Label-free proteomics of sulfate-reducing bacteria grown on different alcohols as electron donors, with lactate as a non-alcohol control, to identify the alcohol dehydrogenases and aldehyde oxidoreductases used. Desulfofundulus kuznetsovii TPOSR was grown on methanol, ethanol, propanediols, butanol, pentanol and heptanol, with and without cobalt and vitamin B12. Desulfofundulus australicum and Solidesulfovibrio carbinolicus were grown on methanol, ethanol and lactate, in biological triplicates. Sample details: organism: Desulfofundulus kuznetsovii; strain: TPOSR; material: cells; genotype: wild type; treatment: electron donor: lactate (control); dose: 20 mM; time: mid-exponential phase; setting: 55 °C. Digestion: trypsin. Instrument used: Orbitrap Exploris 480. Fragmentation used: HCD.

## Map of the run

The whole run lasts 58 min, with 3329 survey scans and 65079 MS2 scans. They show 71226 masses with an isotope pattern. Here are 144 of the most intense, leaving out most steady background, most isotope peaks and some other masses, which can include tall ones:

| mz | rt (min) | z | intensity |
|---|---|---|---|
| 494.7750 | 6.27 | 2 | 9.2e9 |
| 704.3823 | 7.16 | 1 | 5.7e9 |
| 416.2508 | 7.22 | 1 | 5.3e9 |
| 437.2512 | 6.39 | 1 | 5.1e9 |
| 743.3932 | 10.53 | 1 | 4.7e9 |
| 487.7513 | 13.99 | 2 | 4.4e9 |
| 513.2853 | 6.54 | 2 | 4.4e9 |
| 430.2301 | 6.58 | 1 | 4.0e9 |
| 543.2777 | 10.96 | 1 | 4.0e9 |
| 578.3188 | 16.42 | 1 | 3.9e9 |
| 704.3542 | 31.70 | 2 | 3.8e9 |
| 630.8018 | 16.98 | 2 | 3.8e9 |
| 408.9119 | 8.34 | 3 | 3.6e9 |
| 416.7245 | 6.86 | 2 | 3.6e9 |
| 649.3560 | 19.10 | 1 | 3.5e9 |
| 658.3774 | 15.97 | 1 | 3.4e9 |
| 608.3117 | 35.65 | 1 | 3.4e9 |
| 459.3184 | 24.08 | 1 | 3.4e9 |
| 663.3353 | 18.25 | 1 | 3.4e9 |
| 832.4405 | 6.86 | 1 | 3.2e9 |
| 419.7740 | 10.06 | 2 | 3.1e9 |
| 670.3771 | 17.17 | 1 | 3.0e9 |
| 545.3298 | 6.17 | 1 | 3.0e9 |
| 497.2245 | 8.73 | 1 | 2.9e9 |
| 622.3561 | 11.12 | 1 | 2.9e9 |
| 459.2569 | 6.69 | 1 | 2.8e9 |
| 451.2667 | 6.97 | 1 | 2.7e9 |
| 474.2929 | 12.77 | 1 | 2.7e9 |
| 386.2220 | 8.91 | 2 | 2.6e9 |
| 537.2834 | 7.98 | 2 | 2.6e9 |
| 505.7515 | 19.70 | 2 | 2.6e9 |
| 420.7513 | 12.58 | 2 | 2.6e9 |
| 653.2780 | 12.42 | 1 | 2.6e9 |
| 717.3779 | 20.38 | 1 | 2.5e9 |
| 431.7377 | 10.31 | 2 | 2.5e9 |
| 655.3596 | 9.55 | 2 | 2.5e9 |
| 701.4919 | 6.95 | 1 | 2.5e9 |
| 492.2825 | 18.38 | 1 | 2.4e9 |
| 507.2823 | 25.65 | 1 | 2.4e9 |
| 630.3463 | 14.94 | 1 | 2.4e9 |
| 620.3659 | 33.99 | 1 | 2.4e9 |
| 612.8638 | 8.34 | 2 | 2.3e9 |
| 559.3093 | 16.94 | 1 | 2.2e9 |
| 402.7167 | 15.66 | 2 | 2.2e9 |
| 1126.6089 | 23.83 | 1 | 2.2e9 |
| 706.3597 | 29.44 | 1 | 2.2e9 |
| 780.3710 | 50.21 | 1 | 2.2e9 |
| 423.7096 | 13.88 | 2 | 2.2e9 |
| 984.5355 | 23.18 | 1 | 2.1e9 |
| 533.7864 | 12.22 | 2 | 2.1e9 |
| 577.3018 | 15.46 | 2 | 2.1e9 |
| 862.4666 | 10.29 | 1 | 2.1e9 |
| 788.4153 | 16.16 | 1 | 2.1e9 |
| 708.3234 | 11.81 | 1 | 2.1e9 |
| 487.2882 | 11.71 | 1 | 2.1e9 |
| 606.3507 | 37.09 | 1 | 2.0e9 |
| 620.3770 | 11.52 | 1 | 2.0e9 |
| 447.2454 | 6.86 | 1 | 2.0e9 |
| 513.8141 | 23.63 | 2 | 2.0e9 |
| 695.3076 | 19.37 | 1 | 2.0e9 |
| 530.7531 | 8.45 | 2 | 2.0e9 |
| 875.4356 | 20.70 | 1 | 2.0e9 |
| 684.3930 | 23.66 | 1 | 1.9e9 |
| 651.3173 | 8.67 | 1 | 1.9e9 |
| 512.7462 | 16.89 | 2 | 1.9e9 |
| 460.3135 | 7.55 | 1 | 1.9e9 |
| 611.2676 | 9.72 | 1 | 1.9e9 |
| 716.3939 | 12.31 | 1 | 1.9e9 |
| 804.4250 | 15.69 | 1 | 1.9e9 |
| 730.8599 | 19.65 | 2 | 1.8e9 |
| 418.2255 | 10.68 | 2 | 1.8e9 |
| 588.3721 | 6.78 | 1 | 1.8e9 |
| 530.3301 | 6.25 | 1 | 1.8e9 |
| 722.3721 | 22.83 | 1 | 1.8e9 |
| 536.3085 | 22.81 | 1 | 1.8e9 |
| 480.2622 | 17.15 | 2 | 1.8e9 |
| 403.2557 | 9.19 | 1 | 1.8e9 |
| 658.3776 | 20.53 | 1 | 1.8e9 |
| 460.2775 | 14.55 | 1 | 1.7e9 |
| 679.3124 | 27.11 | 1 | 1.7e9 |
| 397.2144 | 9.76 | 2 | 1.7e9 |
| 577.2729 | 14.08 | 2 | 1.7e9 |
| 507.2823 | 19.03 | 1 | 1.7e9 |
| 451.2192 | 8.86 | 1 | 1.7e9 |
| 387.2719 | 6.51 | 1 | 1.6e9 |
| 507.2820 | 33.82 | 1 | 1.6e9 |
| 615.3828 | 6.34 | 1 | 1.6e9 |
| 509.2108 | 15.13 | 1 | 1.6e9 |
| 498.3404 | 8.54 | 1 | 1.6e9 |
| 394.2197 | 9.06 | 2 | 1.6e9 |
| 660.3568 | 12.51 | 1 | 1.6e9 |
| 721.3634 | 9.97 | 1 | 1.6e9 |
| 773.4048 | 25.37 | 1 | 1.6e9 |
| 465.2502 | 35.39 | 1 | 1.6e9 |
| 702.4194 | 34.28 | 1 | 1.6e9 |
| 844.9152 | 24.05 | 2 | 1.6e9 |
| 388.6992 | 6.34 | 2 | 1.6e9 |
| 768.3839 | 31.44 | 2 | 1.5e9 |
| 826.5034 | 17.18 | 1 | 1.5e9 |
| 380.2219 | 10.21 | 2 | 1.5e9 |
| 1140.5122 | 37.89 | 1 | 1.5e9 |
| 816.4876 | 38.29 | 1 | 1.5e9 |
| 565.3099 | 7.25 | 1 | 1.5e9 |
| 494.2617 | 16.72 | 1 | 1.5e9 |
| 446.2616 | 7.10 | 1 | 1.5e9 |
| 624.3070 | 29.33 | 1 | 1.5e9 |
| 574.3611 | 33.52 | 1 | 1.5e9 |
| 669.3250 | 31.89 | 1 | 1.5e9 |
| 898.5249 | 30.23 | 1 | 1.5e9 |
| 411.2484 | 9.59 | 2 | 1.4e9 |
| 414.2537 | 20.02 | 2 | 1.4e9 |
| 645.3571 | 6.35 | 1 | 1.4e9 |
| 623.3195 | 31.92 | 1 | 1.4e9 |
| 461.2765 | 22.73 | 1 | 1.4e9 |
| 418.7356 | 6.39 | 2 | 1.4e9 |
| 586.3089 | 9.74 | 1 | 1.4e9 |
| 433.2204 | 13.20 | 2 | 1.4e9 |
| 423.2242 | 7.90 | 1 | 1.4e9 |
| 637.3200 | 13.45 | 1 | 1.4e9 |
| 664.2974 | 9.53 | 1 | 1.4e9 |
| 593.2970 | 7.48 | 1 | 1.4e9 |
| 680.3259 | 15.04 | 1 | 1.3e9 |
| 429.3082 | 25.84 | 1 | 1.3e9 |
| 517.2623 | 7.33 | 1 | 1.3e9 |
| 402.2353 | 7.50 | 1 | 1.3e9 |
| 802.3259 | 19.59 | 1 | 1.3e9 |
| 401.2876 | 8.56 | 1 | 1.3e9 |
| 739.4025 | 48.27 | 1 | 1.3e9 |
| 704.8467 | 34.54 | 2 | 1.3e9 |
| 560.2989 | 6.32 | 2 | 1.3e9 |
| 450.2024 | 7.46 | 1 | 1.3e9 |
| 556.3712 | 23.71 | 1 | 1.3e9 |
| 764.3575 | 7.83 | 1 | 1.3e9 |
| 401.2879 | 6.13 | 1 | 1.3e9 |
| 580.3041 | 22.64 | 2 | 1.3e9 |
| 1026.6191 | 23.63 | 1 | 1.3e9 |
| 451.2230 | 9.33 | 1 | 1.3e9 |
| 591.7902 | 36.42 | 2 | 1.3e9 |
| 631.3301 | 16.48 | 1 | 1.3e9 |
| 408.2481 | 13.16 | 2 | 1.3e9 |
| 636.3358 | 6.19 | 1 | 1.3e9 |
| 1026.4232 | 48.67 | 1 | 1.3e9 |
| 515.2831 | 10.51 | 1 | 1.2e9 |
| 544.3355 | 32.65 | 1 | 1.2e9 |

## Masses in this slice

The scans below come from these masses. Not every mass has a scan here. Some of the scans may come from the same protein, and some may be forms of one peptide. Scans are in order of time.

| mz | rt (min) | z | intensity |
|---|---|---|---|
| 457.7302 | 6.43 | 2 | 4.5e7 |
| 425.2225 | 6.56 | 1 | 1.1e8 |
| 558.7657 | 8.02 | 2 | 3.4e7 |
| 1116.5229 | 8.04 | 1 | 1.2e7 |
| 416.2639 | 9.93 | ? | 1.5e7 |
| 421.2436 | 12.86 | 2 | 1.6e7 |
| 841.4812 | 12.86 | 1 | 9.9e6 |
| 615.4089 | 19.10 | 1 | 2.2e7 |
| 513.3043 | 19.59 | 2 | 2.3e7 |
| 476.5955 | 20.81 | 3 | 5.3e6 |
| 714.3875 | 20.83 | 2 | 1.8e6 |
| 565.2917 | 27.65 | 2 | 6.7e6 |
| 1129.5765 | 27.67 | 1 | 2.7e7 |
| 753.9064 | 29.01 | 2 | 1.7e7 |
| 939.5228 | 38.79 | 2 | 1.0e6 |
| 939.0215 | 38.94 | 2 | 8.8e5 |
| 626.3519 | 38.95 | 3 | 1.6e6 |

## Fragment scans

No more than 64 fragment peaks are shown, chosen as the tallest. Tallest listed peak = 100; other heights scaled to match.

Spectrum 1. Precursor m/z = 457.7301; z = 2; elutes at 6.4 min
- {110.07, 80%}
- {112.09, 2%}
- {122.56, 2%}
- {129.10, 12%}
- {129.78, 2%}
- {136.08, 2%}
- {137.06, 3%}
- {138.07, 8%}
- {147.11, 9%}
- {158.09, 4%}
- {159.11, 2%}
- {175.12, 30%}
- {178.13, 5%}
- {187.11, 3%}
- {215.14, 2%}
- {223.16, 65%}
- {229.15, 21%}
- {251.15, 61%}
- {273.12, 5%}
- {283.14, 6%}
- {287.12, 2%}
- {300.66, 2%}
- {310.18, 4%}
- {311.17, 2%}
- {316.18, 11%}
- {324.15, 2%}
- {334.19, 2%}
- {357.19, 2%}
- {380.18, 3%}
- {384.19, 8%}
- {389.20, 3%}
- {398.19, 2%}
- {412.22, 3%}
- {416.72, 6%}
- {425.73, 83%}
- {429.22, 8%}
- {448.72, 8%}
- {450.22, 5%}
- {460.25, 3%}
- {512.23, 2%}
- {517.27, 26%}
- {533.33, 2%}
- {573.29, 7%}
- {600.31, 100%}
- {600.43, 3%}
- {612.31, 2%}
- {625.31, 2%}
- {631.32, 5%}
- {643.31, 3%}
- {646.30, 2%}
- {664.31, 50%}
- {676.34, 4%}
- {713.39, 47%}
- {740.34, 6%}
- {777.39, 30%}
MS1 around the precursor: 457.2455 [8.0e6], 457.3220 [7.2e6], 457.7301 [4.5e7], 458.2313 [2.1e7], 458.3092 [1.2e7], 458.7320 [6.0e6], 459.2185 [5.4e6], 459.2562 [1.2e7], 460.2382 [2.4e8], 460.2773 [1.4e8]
Top hit: HLM(ox)GGLDR - 99%
Source protein: Pyruvate kinase C-terminal domain-containing protein (SAMN02745218_02195, A0A1M5BGC8, Desulfofundulus australicus)
Marked peaks: imm H at 110.07, imm R-NH3 at 112.09, y1-NH3 at 158.09, y1 at 175.12, a2 at 223.16, b2 at 251.15, y2-NH3 at 273.12, y6-NH3++ at 324.15, b3-CH4SO at 334.19, b3-H2O at 380.18, y7++ at 389.20, b3 at 398.19, prec-CH4SO++ at 425.73, prec-H2O++ at 448.72, y4 at 460.25, b5 at 512.23, y5 at 517.27, y6-CH4SO at 600.31, b6 at 625.31, y6-H2O at 646.30, y6 at 664.31, b7-CH4SO at 676.34, y7-CH4SO at 713.39, b7 at 740.34, y7 at 777.39

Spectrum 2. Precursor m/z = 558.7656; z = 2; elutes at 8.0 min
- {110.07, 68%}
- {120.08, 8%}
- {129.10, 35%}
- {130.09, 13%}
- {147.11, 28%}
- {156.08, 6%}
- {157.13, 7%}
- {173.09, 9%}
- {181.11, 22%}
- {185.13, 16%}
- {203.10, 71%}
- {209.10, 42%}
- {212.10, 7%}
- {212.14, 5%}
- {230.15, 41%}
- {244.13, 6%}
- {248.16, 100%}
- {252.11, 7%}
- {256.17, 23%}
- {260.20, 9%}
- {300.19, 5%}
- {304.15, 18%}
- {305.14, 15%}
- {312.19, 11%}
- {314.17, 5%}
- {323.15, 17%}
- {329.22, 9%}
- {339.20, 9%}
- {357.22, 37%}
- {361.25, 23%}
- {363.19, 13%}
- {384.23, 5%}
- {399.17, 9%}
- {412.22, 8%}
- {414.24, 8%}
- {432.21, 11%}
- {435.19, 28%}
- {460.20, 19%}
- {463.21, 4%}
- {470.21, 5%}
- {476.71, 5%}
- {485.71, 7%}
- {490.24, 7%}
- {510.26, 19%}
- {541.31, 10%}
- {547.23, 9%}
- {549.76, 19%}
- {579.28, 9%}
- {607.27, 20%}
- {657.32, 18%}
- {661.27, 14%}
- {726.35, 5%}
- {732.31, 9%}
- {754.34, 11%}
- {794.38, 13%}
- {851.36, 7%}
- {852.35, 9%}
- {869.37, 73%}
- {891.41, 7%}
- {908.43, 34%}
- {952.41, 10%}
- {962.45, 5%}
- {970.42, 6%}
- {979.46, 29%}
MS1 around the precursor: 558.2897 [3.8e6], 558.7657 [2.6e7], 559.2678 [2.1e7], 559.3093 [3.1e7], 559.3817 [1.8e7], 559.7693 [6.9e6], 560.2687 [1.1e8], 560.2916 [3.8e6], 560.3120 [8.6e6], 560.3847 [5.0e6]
Top hit: HANHFFDTK - 99%
Source protein: Pyruvate kinase C-terminal domain-containing protein (SAMN02745218_02195, A0A1M5BGC8, Desulfofundulus australicus)
Marked peaks: imm H at 110.07, imm F at 120.08, y1-H2O at 129.10, y1-NH3 at 130.09, y1 at 147.11, a2 at 181.11, b2 at 209.10, y2-H2O at 230.15, y2 at 248.16, internal NH at 252.11, b3-H2O at 305.14, b3 at 323.15, y3 at 363.19, internal NHF at 399.17, a4 at 432.21, b7++ at 435.19, b4 at 460.20, internal ANHF at 470.21, b8-H2O++ at 476.71, b8++ at 485.71, y8++ at 490.24, y4 at 510.26, internal HFFD at 547.23, prec-H2O++ at 549.76, a5 at 579.28, b5 at 607.27, y5 at 657.32, a6 at 726.35, b6 at 754.34, y6 at 794.38, b7-H2O at 851.36, b7-NH3 at 852.35, b7 at 869.37, y7-NH3 at 891.41, y7 at 908.43, b8-H2O at 952.41, b8 at 970.42, y8 at 979.46

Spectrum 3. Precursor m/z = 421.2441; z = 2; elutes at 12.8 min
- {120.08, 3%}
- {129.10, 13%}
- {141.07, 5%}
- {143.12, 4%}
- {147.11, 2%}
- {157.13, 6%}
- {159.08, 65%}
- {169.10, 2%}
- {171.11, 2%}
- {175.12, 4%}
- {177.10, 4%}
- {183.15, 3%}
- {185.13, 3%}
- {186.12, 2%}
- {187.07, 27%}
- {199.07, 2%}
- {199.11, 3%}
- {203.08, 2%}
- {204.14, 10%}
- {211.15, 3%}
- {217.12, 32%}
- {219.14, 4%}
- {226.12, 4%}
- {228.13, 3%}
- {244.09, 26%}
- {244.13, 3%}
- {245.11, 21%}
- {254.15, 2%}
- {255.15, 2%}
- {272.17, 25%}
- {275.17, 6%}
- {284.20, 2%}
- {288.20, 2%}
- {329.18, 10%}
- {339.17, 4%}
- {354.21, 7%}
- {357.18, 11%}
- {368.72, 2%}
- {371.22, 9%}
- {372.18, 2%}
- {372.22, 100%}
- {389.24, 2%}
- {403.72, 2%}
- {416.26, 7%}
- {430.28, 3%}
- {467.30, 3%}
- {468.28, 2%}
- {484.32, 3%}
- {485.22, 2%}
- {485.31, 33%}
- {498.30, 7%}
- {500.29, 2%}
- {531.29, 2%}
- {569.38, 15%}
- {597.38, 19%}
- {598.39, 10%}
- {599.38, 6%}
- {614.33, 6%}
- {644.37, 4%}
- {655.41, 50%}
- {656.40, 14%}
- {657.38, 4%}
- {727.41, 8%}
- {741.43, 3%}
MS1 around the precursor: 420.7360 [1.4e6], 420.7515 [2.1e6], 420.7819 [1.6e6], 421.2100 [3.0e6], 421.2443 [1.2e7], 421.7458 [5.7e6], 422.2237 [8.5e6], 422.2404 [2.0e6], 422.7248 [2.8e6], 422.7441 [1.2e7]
Top hit: DAGLIPAGK - 99%
Source protein: Pyruvate kinase C-terminal domain-containing protein (SAMN02745218_02195, A0A1M5BGC8, Desulfofundulus australicus)
Marked peaks: y1-H2O at 129.10, internal GL-CO at 143.12, y1 at 147.11, a2 at 159.08, internal PA at 169.10, internal GL at 171.11, internal IP-CO at 183.15, y2-H2O at 186.12, b2 at 187.07, y2 at 204.14, internal IP at 211.15, internal PAG at 226.12, b3 at 244.09, y3 at 275.17, internal GLI at 284.20, a4 at 329.18, b4-H2O at 339.17, y4-H2O at 354.21, b4 at 357.18, y4 at 372.22, y5-NH3 at 468.28, y5 at 485.31, y6 at 598.39, y7 at 655.41

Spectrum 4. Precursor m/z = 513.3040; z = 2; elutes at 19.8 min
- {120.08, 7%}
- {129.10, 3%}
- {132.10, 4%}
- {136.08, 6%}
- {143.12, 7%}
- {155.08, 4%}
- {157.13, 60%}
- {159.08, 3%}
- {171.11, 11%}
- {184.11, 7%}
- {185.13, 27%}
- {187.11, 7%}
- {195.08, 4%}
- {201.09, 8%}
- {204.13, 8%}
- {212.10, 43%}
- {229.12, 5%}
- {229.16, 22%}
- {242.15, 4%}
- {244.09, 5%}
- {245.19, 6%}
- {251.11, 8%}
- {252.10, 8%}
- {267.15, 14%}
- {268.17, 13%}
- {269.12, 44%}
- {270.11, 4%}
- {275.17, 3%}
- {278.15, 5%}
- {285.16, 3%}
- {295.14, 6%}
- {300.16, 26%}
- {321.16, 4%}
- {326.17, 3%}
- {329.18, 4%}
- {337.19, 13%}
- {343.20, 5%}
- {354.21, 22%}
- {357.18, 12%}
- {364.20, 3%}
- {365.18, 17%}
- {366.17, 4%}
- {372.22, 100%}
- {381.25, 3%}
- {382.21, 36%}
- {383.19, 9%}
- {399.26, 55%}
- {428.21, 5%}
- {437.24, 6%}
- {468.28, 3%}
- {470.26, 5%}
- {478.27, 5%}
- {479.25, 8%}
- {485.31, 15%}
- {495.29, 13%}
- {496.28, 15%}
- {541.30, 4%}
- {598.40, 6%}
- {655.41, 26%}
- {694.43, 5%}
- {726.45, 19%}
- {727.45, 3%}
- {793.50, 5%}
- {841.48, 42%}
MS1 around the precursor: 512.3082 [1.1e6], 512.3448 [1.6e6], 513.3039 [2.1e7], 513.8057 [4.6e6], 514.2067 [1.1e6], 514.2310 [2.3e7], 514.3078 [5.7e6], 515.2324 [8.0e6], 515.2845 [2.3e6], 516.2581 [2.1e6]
Relative to scan 3, this peptide measures about 184.12 Da heavier. Shared peaks include that scan's y2, y3, y4, y5, y6 and y7. Shifted by that mass: scan 3's b3 to 428.21 (b5 here), b4 to 541.30 (b6 here).
Top hit: ALDAGLIPAGK - 99%
Source protein: Pyruvate kinase C-terminal domain-containing protein (SAMN02745218_02195, A0A1M5BGC8, Desulfofundulus australicus)
Marked peaks: y1-H2O at 129.10, internal GL-CO at 143.12, a2 at 157.13, internal GL at 171.11, b2 at 185.13, y2-NH3 at 187.11, y2 at 204.13, internal LD at 229.12, internal AGL at 242.15, internal DAG at 244.09, y3 at 275.17, b3 at 300.16, y4-H2O at 354.21, internal LDAG at 357.18, y4 at 372.22, internal GLIP at 381.25, b5 at 428.21, y5-NH3 at 468.28, y5 at 485.31, b6 at 541.30, y6 at 598.40, y7 at 655.41, y8 at 726.45, y9 at 841.48

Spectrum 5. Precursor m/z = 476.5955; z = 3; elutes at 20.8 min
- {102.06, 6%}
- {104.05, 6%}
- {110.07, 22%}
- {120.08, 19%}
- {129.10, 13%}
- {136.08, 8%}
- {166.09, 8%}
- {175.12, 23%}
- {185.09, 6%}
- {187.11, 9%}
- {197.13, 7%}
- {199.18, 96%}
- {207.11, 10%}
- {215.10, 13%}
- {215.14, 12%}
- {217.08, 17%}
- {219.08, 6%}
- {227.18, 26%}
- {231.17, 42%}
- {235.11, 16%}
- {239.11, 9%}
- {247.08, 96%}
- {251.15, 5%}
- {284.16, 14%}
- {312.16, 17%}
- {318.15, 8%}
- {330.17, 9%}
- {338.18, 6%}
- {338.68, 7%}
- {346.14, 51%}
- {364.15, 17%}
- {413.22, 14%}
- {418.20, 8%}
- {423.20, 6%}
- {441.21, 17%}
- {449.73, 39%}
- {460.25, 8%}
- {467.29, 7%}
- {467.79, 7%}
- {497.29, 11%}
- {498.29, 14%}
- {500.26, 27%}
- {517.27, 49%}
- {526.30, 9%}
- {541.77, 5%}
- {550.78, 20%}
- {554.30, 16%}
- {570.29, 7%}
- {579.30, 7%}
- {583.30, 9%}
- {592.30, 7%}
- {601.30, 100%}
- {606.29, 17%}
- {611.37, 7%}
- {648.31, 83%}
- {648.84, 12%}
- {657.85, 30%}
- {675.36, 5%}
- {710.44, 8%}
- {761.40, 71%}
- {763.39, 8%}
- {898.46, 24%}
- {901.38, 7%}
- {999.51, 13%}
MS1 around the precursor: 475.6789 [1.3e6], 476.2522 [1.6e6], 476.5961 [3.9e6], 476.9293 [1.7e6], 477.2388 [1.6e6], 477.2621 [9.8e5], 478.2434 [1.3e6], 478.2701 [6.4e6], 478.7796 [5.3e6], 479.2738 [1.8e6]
Relative to scan 1, this peptide measures about 513.32 Da heavier. Recurring here: scan 1's y1, y4 and y5.
Top hit: LLTTTHLMGGLDR - 99%
Source protein: Pyruvate kinase C-terminal domain-containing protein (SAMN02745218_02195, A0A1M5BGC8, Desulfofundulus australicus)
Marked peaks: imm M at 104.05, imm H at 110.07, y1 at 175.12, internal LT-H2O at 197.13, a2 at 199.18, internal LT at 215.14, b2 at 227.18, internal TH at 239.11, internal HL at 251.15, internal TTTH at 441.21, y8++ at 449.73, y4 at 460.25, y9++ at 500.26, y5 at 517.27, y10-H2O++ at 541.77, y10++ at 550.78, y11-H2O++ at 592.30, y11++ at 601.30, y6 at 648.31, y12-H2O++ at 648.84, y12++ at 657.85, y7 at 761.40, y8 at 898.46, y9 at 999.51

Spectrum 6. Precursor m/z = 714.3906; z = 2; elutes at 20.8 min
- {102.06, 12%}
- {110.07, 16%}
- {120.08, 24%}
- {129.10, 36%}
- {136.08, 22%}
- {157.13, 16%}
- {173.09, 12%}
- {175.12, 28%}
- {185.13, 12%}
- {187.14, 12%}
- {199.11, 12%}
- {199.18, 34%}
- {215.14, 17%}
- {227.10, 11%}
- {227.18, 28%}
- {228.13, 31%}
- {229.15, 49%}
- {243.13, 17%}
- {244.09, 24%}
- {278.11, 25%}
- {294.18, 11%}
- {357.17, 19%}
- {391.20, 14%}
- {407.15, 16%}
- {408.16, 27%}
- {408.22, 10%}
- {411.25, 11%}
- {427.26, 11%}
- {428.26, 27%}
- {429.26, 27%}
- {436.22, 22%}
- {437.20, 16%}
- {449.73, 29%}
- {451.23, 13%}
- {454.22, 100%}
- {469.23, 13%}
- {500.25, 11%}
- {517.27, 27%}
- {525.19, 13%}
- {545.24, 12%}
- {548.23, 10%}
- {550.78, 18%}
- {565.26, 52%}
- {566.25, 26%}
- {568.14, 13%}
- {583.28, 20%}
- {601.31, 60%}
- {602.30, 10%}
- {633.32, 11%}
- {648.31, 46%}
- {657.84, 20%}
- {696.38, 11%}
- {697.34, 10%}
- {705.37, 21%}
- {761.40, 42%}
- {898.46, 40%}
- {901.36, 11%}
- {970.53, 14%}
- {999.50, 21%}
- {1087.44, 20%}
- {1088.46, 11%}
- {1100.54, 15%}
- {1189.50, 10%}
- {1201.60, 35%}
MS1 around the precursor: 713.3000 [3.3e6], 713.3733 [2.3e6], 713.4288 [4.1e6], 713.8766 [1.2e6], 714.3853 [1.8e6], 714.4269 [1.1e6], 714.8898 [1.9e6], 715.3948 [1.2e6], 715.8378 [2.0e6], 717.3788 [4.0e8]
The same neutral mass as scan 5, in a different charge state and at about the same time. Recurring here: that scan's y7, y8, y8++, y9, y9++, y10++, y11++ and y12++.
Top hit: LLTTTHLMGGLDR - 99%
Source protein: Pyruvate kinase C-terminal domain-containing protein (SAMN02745218_02195, A0A1M5BGC8, Desulfofundulus australicus)
Marked peaks: imm H at 110.07, y1 at 175.12, a2 at 199.18, b2 at 227.18, internal GGL at 228.13, y8++ at 449.73, y9++ at 500.25, y5 at 517.27, y10++ at 550.78, y11++ at 601.31, y6 at 648.31, y12++ at 657.84, prec-H2O++ at 705.37, y7 at 761.40, y8 at 898.46, y9 at 999.50, y10 at 1100.54, y11 at 1201.60

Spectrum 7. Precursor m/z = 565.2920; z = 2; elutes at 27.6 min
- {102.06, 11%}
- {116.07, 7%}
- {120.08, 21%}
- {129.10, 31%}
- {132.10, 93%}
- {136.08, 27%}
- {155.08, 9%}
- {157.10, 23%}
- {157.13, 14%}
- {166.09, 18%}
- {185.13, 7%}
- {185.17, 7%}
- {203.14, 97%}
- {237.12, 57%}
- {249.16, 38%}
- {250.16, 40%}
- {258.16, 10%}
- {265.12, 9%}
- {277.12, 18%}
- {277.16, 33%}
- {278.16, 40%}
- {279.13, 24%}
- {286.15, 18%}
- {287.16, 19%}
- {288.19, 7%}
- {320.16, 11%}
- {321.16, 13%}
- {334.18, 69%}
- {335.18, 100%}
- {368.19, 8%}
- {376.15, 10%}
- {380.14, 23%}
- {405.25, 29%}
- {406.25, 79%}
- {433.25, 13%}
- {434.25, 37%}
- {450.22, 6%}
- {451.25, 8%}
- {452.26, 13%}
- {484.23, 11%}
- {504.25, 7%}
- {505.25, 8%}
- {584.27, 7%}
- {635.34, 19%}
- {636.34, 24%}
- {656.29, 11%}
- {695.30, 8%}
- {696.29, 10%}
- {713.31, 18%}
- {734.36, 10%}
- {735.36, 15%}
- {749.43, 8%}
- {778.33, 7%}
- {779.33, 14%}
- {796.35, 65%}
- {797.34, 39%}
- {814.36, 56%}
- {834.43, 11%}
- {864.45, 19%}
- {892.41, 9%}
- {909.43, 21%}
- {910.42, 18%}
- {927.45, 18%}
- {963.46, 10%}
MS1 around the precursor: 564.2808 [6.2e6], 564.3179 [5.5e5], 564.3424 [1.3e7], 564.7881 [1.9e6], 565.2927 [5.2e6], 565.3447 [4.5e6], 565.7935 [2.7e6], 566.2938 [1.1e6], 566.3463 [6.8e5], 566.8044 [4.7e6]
Top hit: GPVNTDETIAL - 99%
Source protein: Pyruvate kinase C-terminal domain-containing protein (SAMN02745218_02195, A0A1M5BGC8, Desulfofundulus australicus)
Marked peaks: imm E at 102.06, y1 at 132.10, b2 at 155.08, y2-H2O at 185.13, y2 at 203.14, b4 at 368.19, b6 at 584.27, b7-H2O at 695.30, b7-NH3 at 696.29, b7 at 713.31, b8-H2O at 796.35, b8-NH3 at 797.34, b8 at 814.36, b9-H2O at 909.43, b9-NH3 at 910.42, b9 at 927.45

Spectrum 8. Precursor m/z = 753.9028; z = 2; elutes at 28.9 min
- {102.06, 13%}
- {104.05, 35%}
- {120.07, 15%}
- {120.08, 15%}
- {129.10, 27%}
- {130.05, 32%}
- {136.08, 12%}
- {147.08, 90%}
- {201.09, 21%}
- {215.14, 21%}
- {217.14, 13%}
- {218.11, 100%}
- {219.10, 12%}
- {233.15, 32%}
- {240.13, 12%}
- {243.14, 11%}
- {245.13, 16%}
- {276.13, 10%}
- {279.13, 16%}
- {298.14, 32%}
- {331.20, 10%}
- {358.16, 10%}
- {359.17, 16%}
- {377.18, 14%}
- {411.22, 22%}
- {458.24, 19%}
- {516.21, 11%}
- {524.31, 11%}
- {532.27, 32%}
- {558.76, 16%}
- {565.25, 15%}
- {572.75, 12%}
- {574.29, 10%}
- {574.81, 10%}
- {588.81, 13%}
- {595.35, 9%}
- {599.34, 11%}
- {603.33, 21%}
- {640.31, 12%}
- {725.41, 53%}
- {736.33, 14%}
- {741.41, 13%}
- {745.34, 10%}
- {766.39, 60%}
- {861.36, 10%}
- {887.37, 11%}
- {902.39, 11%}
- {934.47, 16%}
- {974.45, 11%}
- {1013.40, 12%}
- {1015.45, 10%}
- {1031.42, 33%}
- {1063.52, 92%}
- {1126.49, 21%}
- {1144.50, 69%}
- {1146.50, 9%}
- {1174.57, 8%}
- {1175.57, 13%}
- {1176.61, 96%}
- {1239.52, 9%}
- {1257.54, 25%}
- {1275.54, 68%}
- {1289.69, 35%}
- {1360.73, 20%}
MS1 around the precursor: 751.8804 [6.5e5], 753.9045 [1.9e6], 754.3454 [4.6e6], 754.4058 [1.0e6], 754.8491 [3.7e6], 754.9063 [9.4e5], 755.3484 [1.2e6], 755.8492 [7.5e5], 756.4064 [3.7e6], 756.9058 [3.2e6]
Top hit: NKFGGVYPAEIIAQ - 99%
Source protein: Pyruvate kinase C-terminal domain-containing protein (SAMN02745218_02195, A0A1M5BGC8, Desulfofundulus australicus)
Marked peaks: imm E at 102.06, imm F at 120.08, y1-NH3 at 130.05, imm Y at 136.08, y1 at 147.08, y2-NH3 at 201.09, y2 at 218.11, b2 at 243.14, internal PAE at 298.14, y3 at 331.20, internal GGVY at 377.18, internal PAEI at 411.22, internal PAEII at 524.31, b10++ at 532.27, b11++ at 588.81, internal PAEIIA at 595.35, b6 at 603.33, y7 at 741.41, b7 at 766.39, b9 at 934.47, b10 at 1063.52, b11 at 1176.61, b12 at 1289.69, b13 at 1360.73

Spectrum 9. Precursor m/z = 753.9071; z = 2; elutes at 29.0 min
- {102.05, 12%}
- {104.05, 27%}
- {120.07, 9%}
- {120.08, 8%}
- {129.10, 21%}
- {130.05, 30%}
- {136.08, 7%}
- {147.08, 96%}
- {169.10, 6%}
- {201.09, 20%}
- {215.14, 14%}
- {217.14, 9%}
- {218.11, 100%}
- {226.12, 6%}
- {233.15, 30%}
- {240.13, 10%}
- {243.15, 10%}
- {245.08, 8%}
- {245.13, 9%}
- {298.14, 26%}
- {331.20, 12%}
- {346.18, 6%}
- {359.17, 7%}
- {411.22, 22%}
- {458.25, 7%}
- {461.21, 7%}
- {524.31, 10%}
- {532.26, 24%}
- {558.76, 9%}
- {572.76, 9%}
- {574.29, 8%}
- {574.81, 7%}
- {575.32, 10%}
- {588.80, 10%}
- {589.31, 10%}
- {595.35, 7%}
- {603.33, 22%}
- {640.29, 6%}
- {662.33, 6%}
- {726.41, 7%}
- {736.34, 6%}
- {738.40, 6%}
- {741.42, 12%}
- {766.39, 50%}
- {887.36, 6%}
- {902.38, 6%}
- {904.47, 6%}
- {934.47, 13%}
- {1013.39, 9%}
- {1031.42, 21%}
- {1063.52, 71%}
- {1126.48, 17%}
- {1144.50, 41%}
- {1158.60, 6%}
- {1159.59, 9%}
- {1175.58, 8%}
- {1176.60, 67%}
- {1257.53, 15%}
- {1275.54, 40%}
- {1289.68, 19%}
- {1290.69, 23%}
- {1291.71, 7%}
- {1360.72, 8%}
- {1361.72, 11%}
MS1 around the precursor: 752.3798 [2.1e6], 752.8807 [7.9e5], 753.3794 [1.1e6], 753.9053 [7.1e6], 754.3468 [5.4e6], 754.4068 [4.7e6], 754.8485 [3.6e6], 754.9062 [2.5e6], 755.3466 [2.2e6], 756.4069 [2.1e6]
Same precursor as scan 8 and at about the same time. Recurring here: scan 8's b11, b11++, b12, b13, y1, y2, y3 and y7.
Top hit: NKFGGVYPAEIIAQ - 90%
Source protein: Pyruvate kinase C-terminal domain-containing protein (SAMN02745218_02195, A0A1M5BGC8, Desulfofundulus australicus)
Marked peaks: imm E at 102.05, imm F at 120.08, y1-NH3 at 130.05, imm Y at 136.08, y1 at 147.08, internal PA at 169.10, y2-NH3 at 201.09, y2 at 218.11, b2-NH3 at 226.12, b2 at 243.15, internal PAE at 298.14, y3 at 331.20, internal PAEI at 411.22, internal YPAE at 461.21, internal PAEII at 524.31, b10++ at 532.26, b11++ at 588.80, b11++ M+1 at 589.31, b6 at 603.33, a7 at 738.40, y7 at 741.42, b7 at 766.39, y8 at 904.47, b9 at 934.47, b10 at 1063.52, b11-H2O at 1158.60, b11-NH3 at 1159.59, b11 at 1176.60, b12 at 1289.68, b12 M+1 at 1290.69, b13 at 1360.72, b13 M+1 at 1361.72

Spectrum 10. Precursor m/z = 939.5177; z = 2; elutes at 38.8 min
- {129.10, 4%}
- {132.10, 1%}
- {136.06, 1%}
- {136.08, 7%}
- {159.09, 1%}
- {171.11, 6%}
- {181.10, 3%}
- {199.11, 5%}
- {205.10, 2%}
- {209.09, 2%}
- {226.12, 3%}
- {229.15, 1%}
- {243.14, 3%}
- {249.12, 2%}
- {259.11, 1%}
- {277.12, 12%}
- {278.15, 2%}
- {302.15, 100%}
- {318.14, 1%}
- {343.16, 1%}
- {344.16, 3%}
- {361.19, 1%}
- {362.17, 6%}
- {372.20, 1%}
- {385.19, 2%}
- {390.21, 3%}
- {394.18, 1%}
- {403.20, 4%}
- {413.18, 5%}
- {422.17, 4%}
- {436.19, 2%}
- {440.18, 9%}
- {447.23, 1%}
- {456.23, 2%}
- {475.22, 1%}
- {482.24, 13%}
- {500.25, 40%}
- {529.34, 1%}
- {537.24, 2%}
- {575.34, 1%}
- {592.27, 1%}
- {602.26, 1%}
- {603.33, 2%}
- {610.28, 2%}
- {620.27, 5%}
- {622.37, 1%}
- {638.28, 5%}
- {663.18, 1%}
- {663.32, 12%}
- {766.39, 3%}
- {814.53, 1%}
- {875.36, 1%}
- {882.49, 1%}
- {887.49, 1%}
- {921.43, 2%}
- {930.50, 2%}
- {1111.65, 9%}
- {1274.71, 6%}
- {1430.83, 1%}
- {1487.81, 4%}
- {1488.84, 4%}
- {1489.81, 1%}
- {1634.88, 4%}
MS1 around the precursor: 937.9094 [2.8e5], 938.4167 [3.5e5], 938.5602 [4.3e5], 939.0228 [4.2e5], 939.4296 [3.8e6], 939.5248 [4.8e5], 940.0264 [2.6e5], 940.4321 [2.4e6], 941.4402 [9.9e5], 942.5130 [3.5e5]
Top hit: NKFGGVYPAEIIAQTLR as its M+1 isotope - 75%
Source protein: Pyruvate kinase C-terminal domain-containing protein (SAMN02745218_02195, A0A1M5BGC8, Desulfofundulus australicus), if the peptide is right
Marked peaks: imm Y at 136.08, b2-NH3 at 226.12, b2 at 243.14, b3-H2O at 372.20, b3 at 390.21, b4 at 447.23, b6 at 603.33, b7 at 766.39, y7 at 814.53, prec-NH3++ at 930.50, y10 at 1111.65, y11 at 1274.71, y13 at 1430.83, y14 at 1487.81, y15 at 1634.88

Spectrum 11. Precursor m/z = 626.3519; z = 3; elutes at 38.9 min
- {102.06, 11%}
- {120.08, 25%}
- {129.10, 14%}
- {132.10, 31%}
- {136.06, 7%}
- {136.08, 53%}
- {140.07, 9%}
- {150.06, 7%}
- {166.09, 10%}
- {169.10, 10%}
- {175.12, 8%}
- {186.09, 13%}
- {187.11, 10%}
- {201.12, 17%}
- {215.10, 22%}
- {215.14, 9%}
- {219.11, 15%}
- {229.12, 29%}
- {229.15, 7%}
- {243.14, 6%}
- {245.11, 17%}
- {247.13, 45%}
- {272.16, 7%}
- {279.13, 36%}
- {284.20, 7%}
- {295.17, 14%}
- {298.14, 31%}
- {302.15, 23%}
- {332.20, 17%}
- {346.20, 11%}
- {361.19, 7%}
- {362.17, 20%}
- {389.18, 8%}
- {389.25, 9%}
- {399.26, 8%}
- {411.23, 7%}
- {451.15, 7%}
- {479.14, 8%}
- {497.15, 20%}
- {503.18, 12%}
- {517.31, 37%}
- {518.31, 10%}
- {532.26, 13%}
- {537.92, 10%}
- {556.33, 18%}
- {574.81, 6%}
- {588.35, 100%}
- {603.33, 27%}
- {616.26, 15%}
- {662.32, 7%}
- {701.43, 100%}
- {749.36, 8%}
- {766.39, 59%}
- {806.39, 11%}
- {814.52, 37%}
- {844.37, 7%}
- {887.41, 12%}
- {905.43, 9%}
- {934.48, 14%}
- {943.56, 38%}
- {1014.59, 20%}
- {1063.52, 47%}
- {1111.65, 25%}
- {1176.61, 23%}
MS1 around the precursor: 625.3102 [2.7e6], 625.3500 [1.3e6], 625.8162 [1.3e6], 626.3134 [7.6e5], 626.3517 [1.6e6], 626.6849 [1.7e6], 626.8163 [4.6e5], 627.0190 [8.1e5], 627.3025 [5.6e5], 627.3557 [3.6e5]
Relative to scan 9, the neutral mass is about 370.23 Da heavier. Recurring here: that scan's b2, b6, b7, b9, b10, b10++ and b11. Moved by the same mass: scan 9's y1 to 517.31 (y4 here), y2 to 588.35 (y5 here), y3 to 701.43 (y6 here), y7 to 1111.65 (y10 here).
Top hit: NKFGGVYPAEIIAQTLR - 99%
Source protein: Pyruvate kinase C-terminal domain-containing protein (SAMN02745218_02195, A0A1M5BGC8, Desulfofundulus australicus)
Marked peaks: imm E at 102.06, imm F at 120.08, imm Y at 136.08, internal PA at 169.10, y1 at 175.12, internal TL at 215.14, b2 at 243.14, internal PAE at 298.14, internal FGGV at 361.19, y3 at 389.25, internal PAEI at 411.23, y4 at 517.31, b10++ at 532.26, y10++ at 556.33, y5 at 588.35, b6 at 603.33, y6 at 701.43, b7-NH3 at 749.36, b7 at 766.39, y7 at 814.52, b9 at 934.48, y8 at 943.56, y9 at 1014.59, b10 at 1063.52, y10 at 1111.65, b11 at 1176.61

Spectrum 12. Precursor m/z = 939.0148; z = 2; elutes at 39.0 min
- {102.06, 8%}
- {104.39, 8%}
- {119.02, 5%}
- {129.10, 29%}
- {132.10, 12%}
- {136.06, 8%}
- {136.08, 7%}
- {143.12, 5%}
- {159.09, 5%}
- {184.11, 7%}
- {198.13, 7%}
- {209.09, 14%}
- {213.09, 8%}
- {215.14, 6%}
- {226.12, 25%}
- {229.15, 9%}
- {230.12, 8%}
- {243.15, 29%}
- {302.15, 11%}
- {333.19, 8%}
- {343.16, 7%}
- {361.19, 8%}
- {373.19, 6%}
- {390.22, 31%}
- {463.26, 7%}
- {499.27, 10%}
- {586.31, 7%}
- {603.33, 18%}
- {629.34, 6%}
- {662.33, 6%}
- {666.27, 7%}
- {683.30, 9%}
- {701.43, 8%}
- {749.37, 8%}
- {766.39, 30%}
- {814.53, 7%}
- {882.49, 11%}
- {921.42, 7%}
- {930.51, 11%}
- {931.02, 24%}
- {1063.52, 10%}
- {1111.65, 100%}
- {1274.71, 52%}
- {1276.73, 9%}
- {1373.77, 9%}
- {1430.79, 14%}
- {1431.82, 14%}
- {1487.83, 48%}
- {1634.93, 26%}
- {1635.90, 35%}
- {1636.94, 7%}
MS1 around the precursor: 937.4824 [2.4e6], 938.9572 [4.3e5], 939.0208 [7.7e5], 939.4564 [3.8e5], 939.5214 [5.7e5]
The same neutral mass as scan 11, at another charge and at about the same time. The peaks in common include scan 11's b2, b6, b7, b10, y6, y7 and y10.
Top hit: NKFGGVYPAEIIAQTLR - 90%
Source protein: Pyruvate kinase C-terminal domain-containing protein (SAMN02745218_02195, A0A1M5BGC8, Desulfofundulus australicus)
Marked peaks: imm E at 102.06, imm Y at 136.08, internal TL at 215.14, b2-NH3 at 226.12, internal QT at 230.12, b2 at 243.15, internal KFG at 333.19, internal FGGV at 361.19, b3-NH3 at 373.19, b3 at 390.22, b6 at 603.33, y6 at 701.43, b7-NH3 at 749.37, b7 at 766.39, y7 at 814.53, prec-NH3++ at 930.51, b10 at 1063.52, y10 at 1111.65, y11 at 1274.71, y12 at 1373.77, y13 at 1430.79, y14 at 1487.83

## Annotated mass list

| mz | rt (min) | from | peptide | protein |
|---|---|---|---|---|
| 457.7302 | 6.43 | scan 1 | HLM(ox)GGLDR | Pyruvate kinase C-terminal domain-containing protein (A0A1M5BGC8) |
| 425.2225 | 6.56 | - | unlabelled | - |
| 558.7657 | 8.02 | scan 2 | HANHFFDTK | Pyruvate kinase C-terminal domain-containing protein (A0A1M5BGC8) |
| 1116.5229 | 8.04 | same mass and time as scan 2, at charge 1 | HANHFFDTK | Pyruvate kinase C-terminal domain-containing protein (A0A1M5BGC8) |
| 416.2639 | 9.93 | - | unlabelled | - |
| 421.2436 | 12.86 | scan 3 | DAGLIPAGK | Pyruvate kinase C-terminal domain-containing protein (A0A1M5BGC8) |
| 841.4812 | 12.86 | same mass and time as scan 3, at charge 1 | DAGLIPAGK | Pyruvate kinase C-terminal domain-containing protein (A0A1M5BGC8) |
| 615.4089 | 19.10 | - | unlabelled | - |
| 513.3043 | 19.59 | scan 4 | ALDAGLIPAGK | Pyruvate kinase C-terminal domain-containing protein (A0A1M5BGC8) |
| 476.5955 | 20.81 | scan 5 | LLTTTHLMGGLDR | Pyruvate kinase C-terminal domain-containing protein (A0A1M5BGC8) |
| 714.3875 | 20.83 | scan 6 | LLTTTHLMGGLDR | Pyruvate kinase C-terminal domain-containing protein (A0A1M5BGC8) |
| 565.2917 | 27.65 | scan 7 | GPVNTDETIAL | Pyruvate kinase C-terminal domain-containing protein (A0A1M5BGC8) |
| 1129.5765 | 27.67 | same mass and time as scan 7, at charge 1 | GPVNTDETIAL | Pyruvate kinase C-terminal domain-containing protein (A0A1M5BGC8) |
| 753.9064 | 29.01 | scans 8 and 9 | NKFGGVYPAEIIAQ | Pyruvate kinase C-terminal domain-containing protein (A0A1M5BGC8) |
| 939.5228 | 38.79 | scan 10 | NKFGGVYPAEIIAQTLR as its M+1 isotope (uncertain) | Pyruvate kinase C-terminal domain-containing protein (A0A1M5BGC8), if the peptide is right |
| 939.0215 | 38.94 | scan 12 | NKFGGVYPAEIIAQTLR | Pyruvate kinase C-terminal domain-containing protein (A0A1M5BGC8) |
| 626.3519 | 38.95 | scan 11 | NKFGGVYPAEIIAQTLR | Pyruvate kinase C-terminal domain-containing protein (A0A1M5BGC8) |

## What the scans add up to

- Scans 1, 2, 3, 4, 5, 6, 7, 8, 9, 11 and 12: 8 peptides of Pyruvate kinase C-terminal domain-containing protein (SAMN02745218_02195, A0A1M5BGC8, Desulfofundulus australicus). These scans cover residues 7-17, 82-94, 98-114, 130-140 and 162-170 of its 181 residues. Scan 10 may belong here too.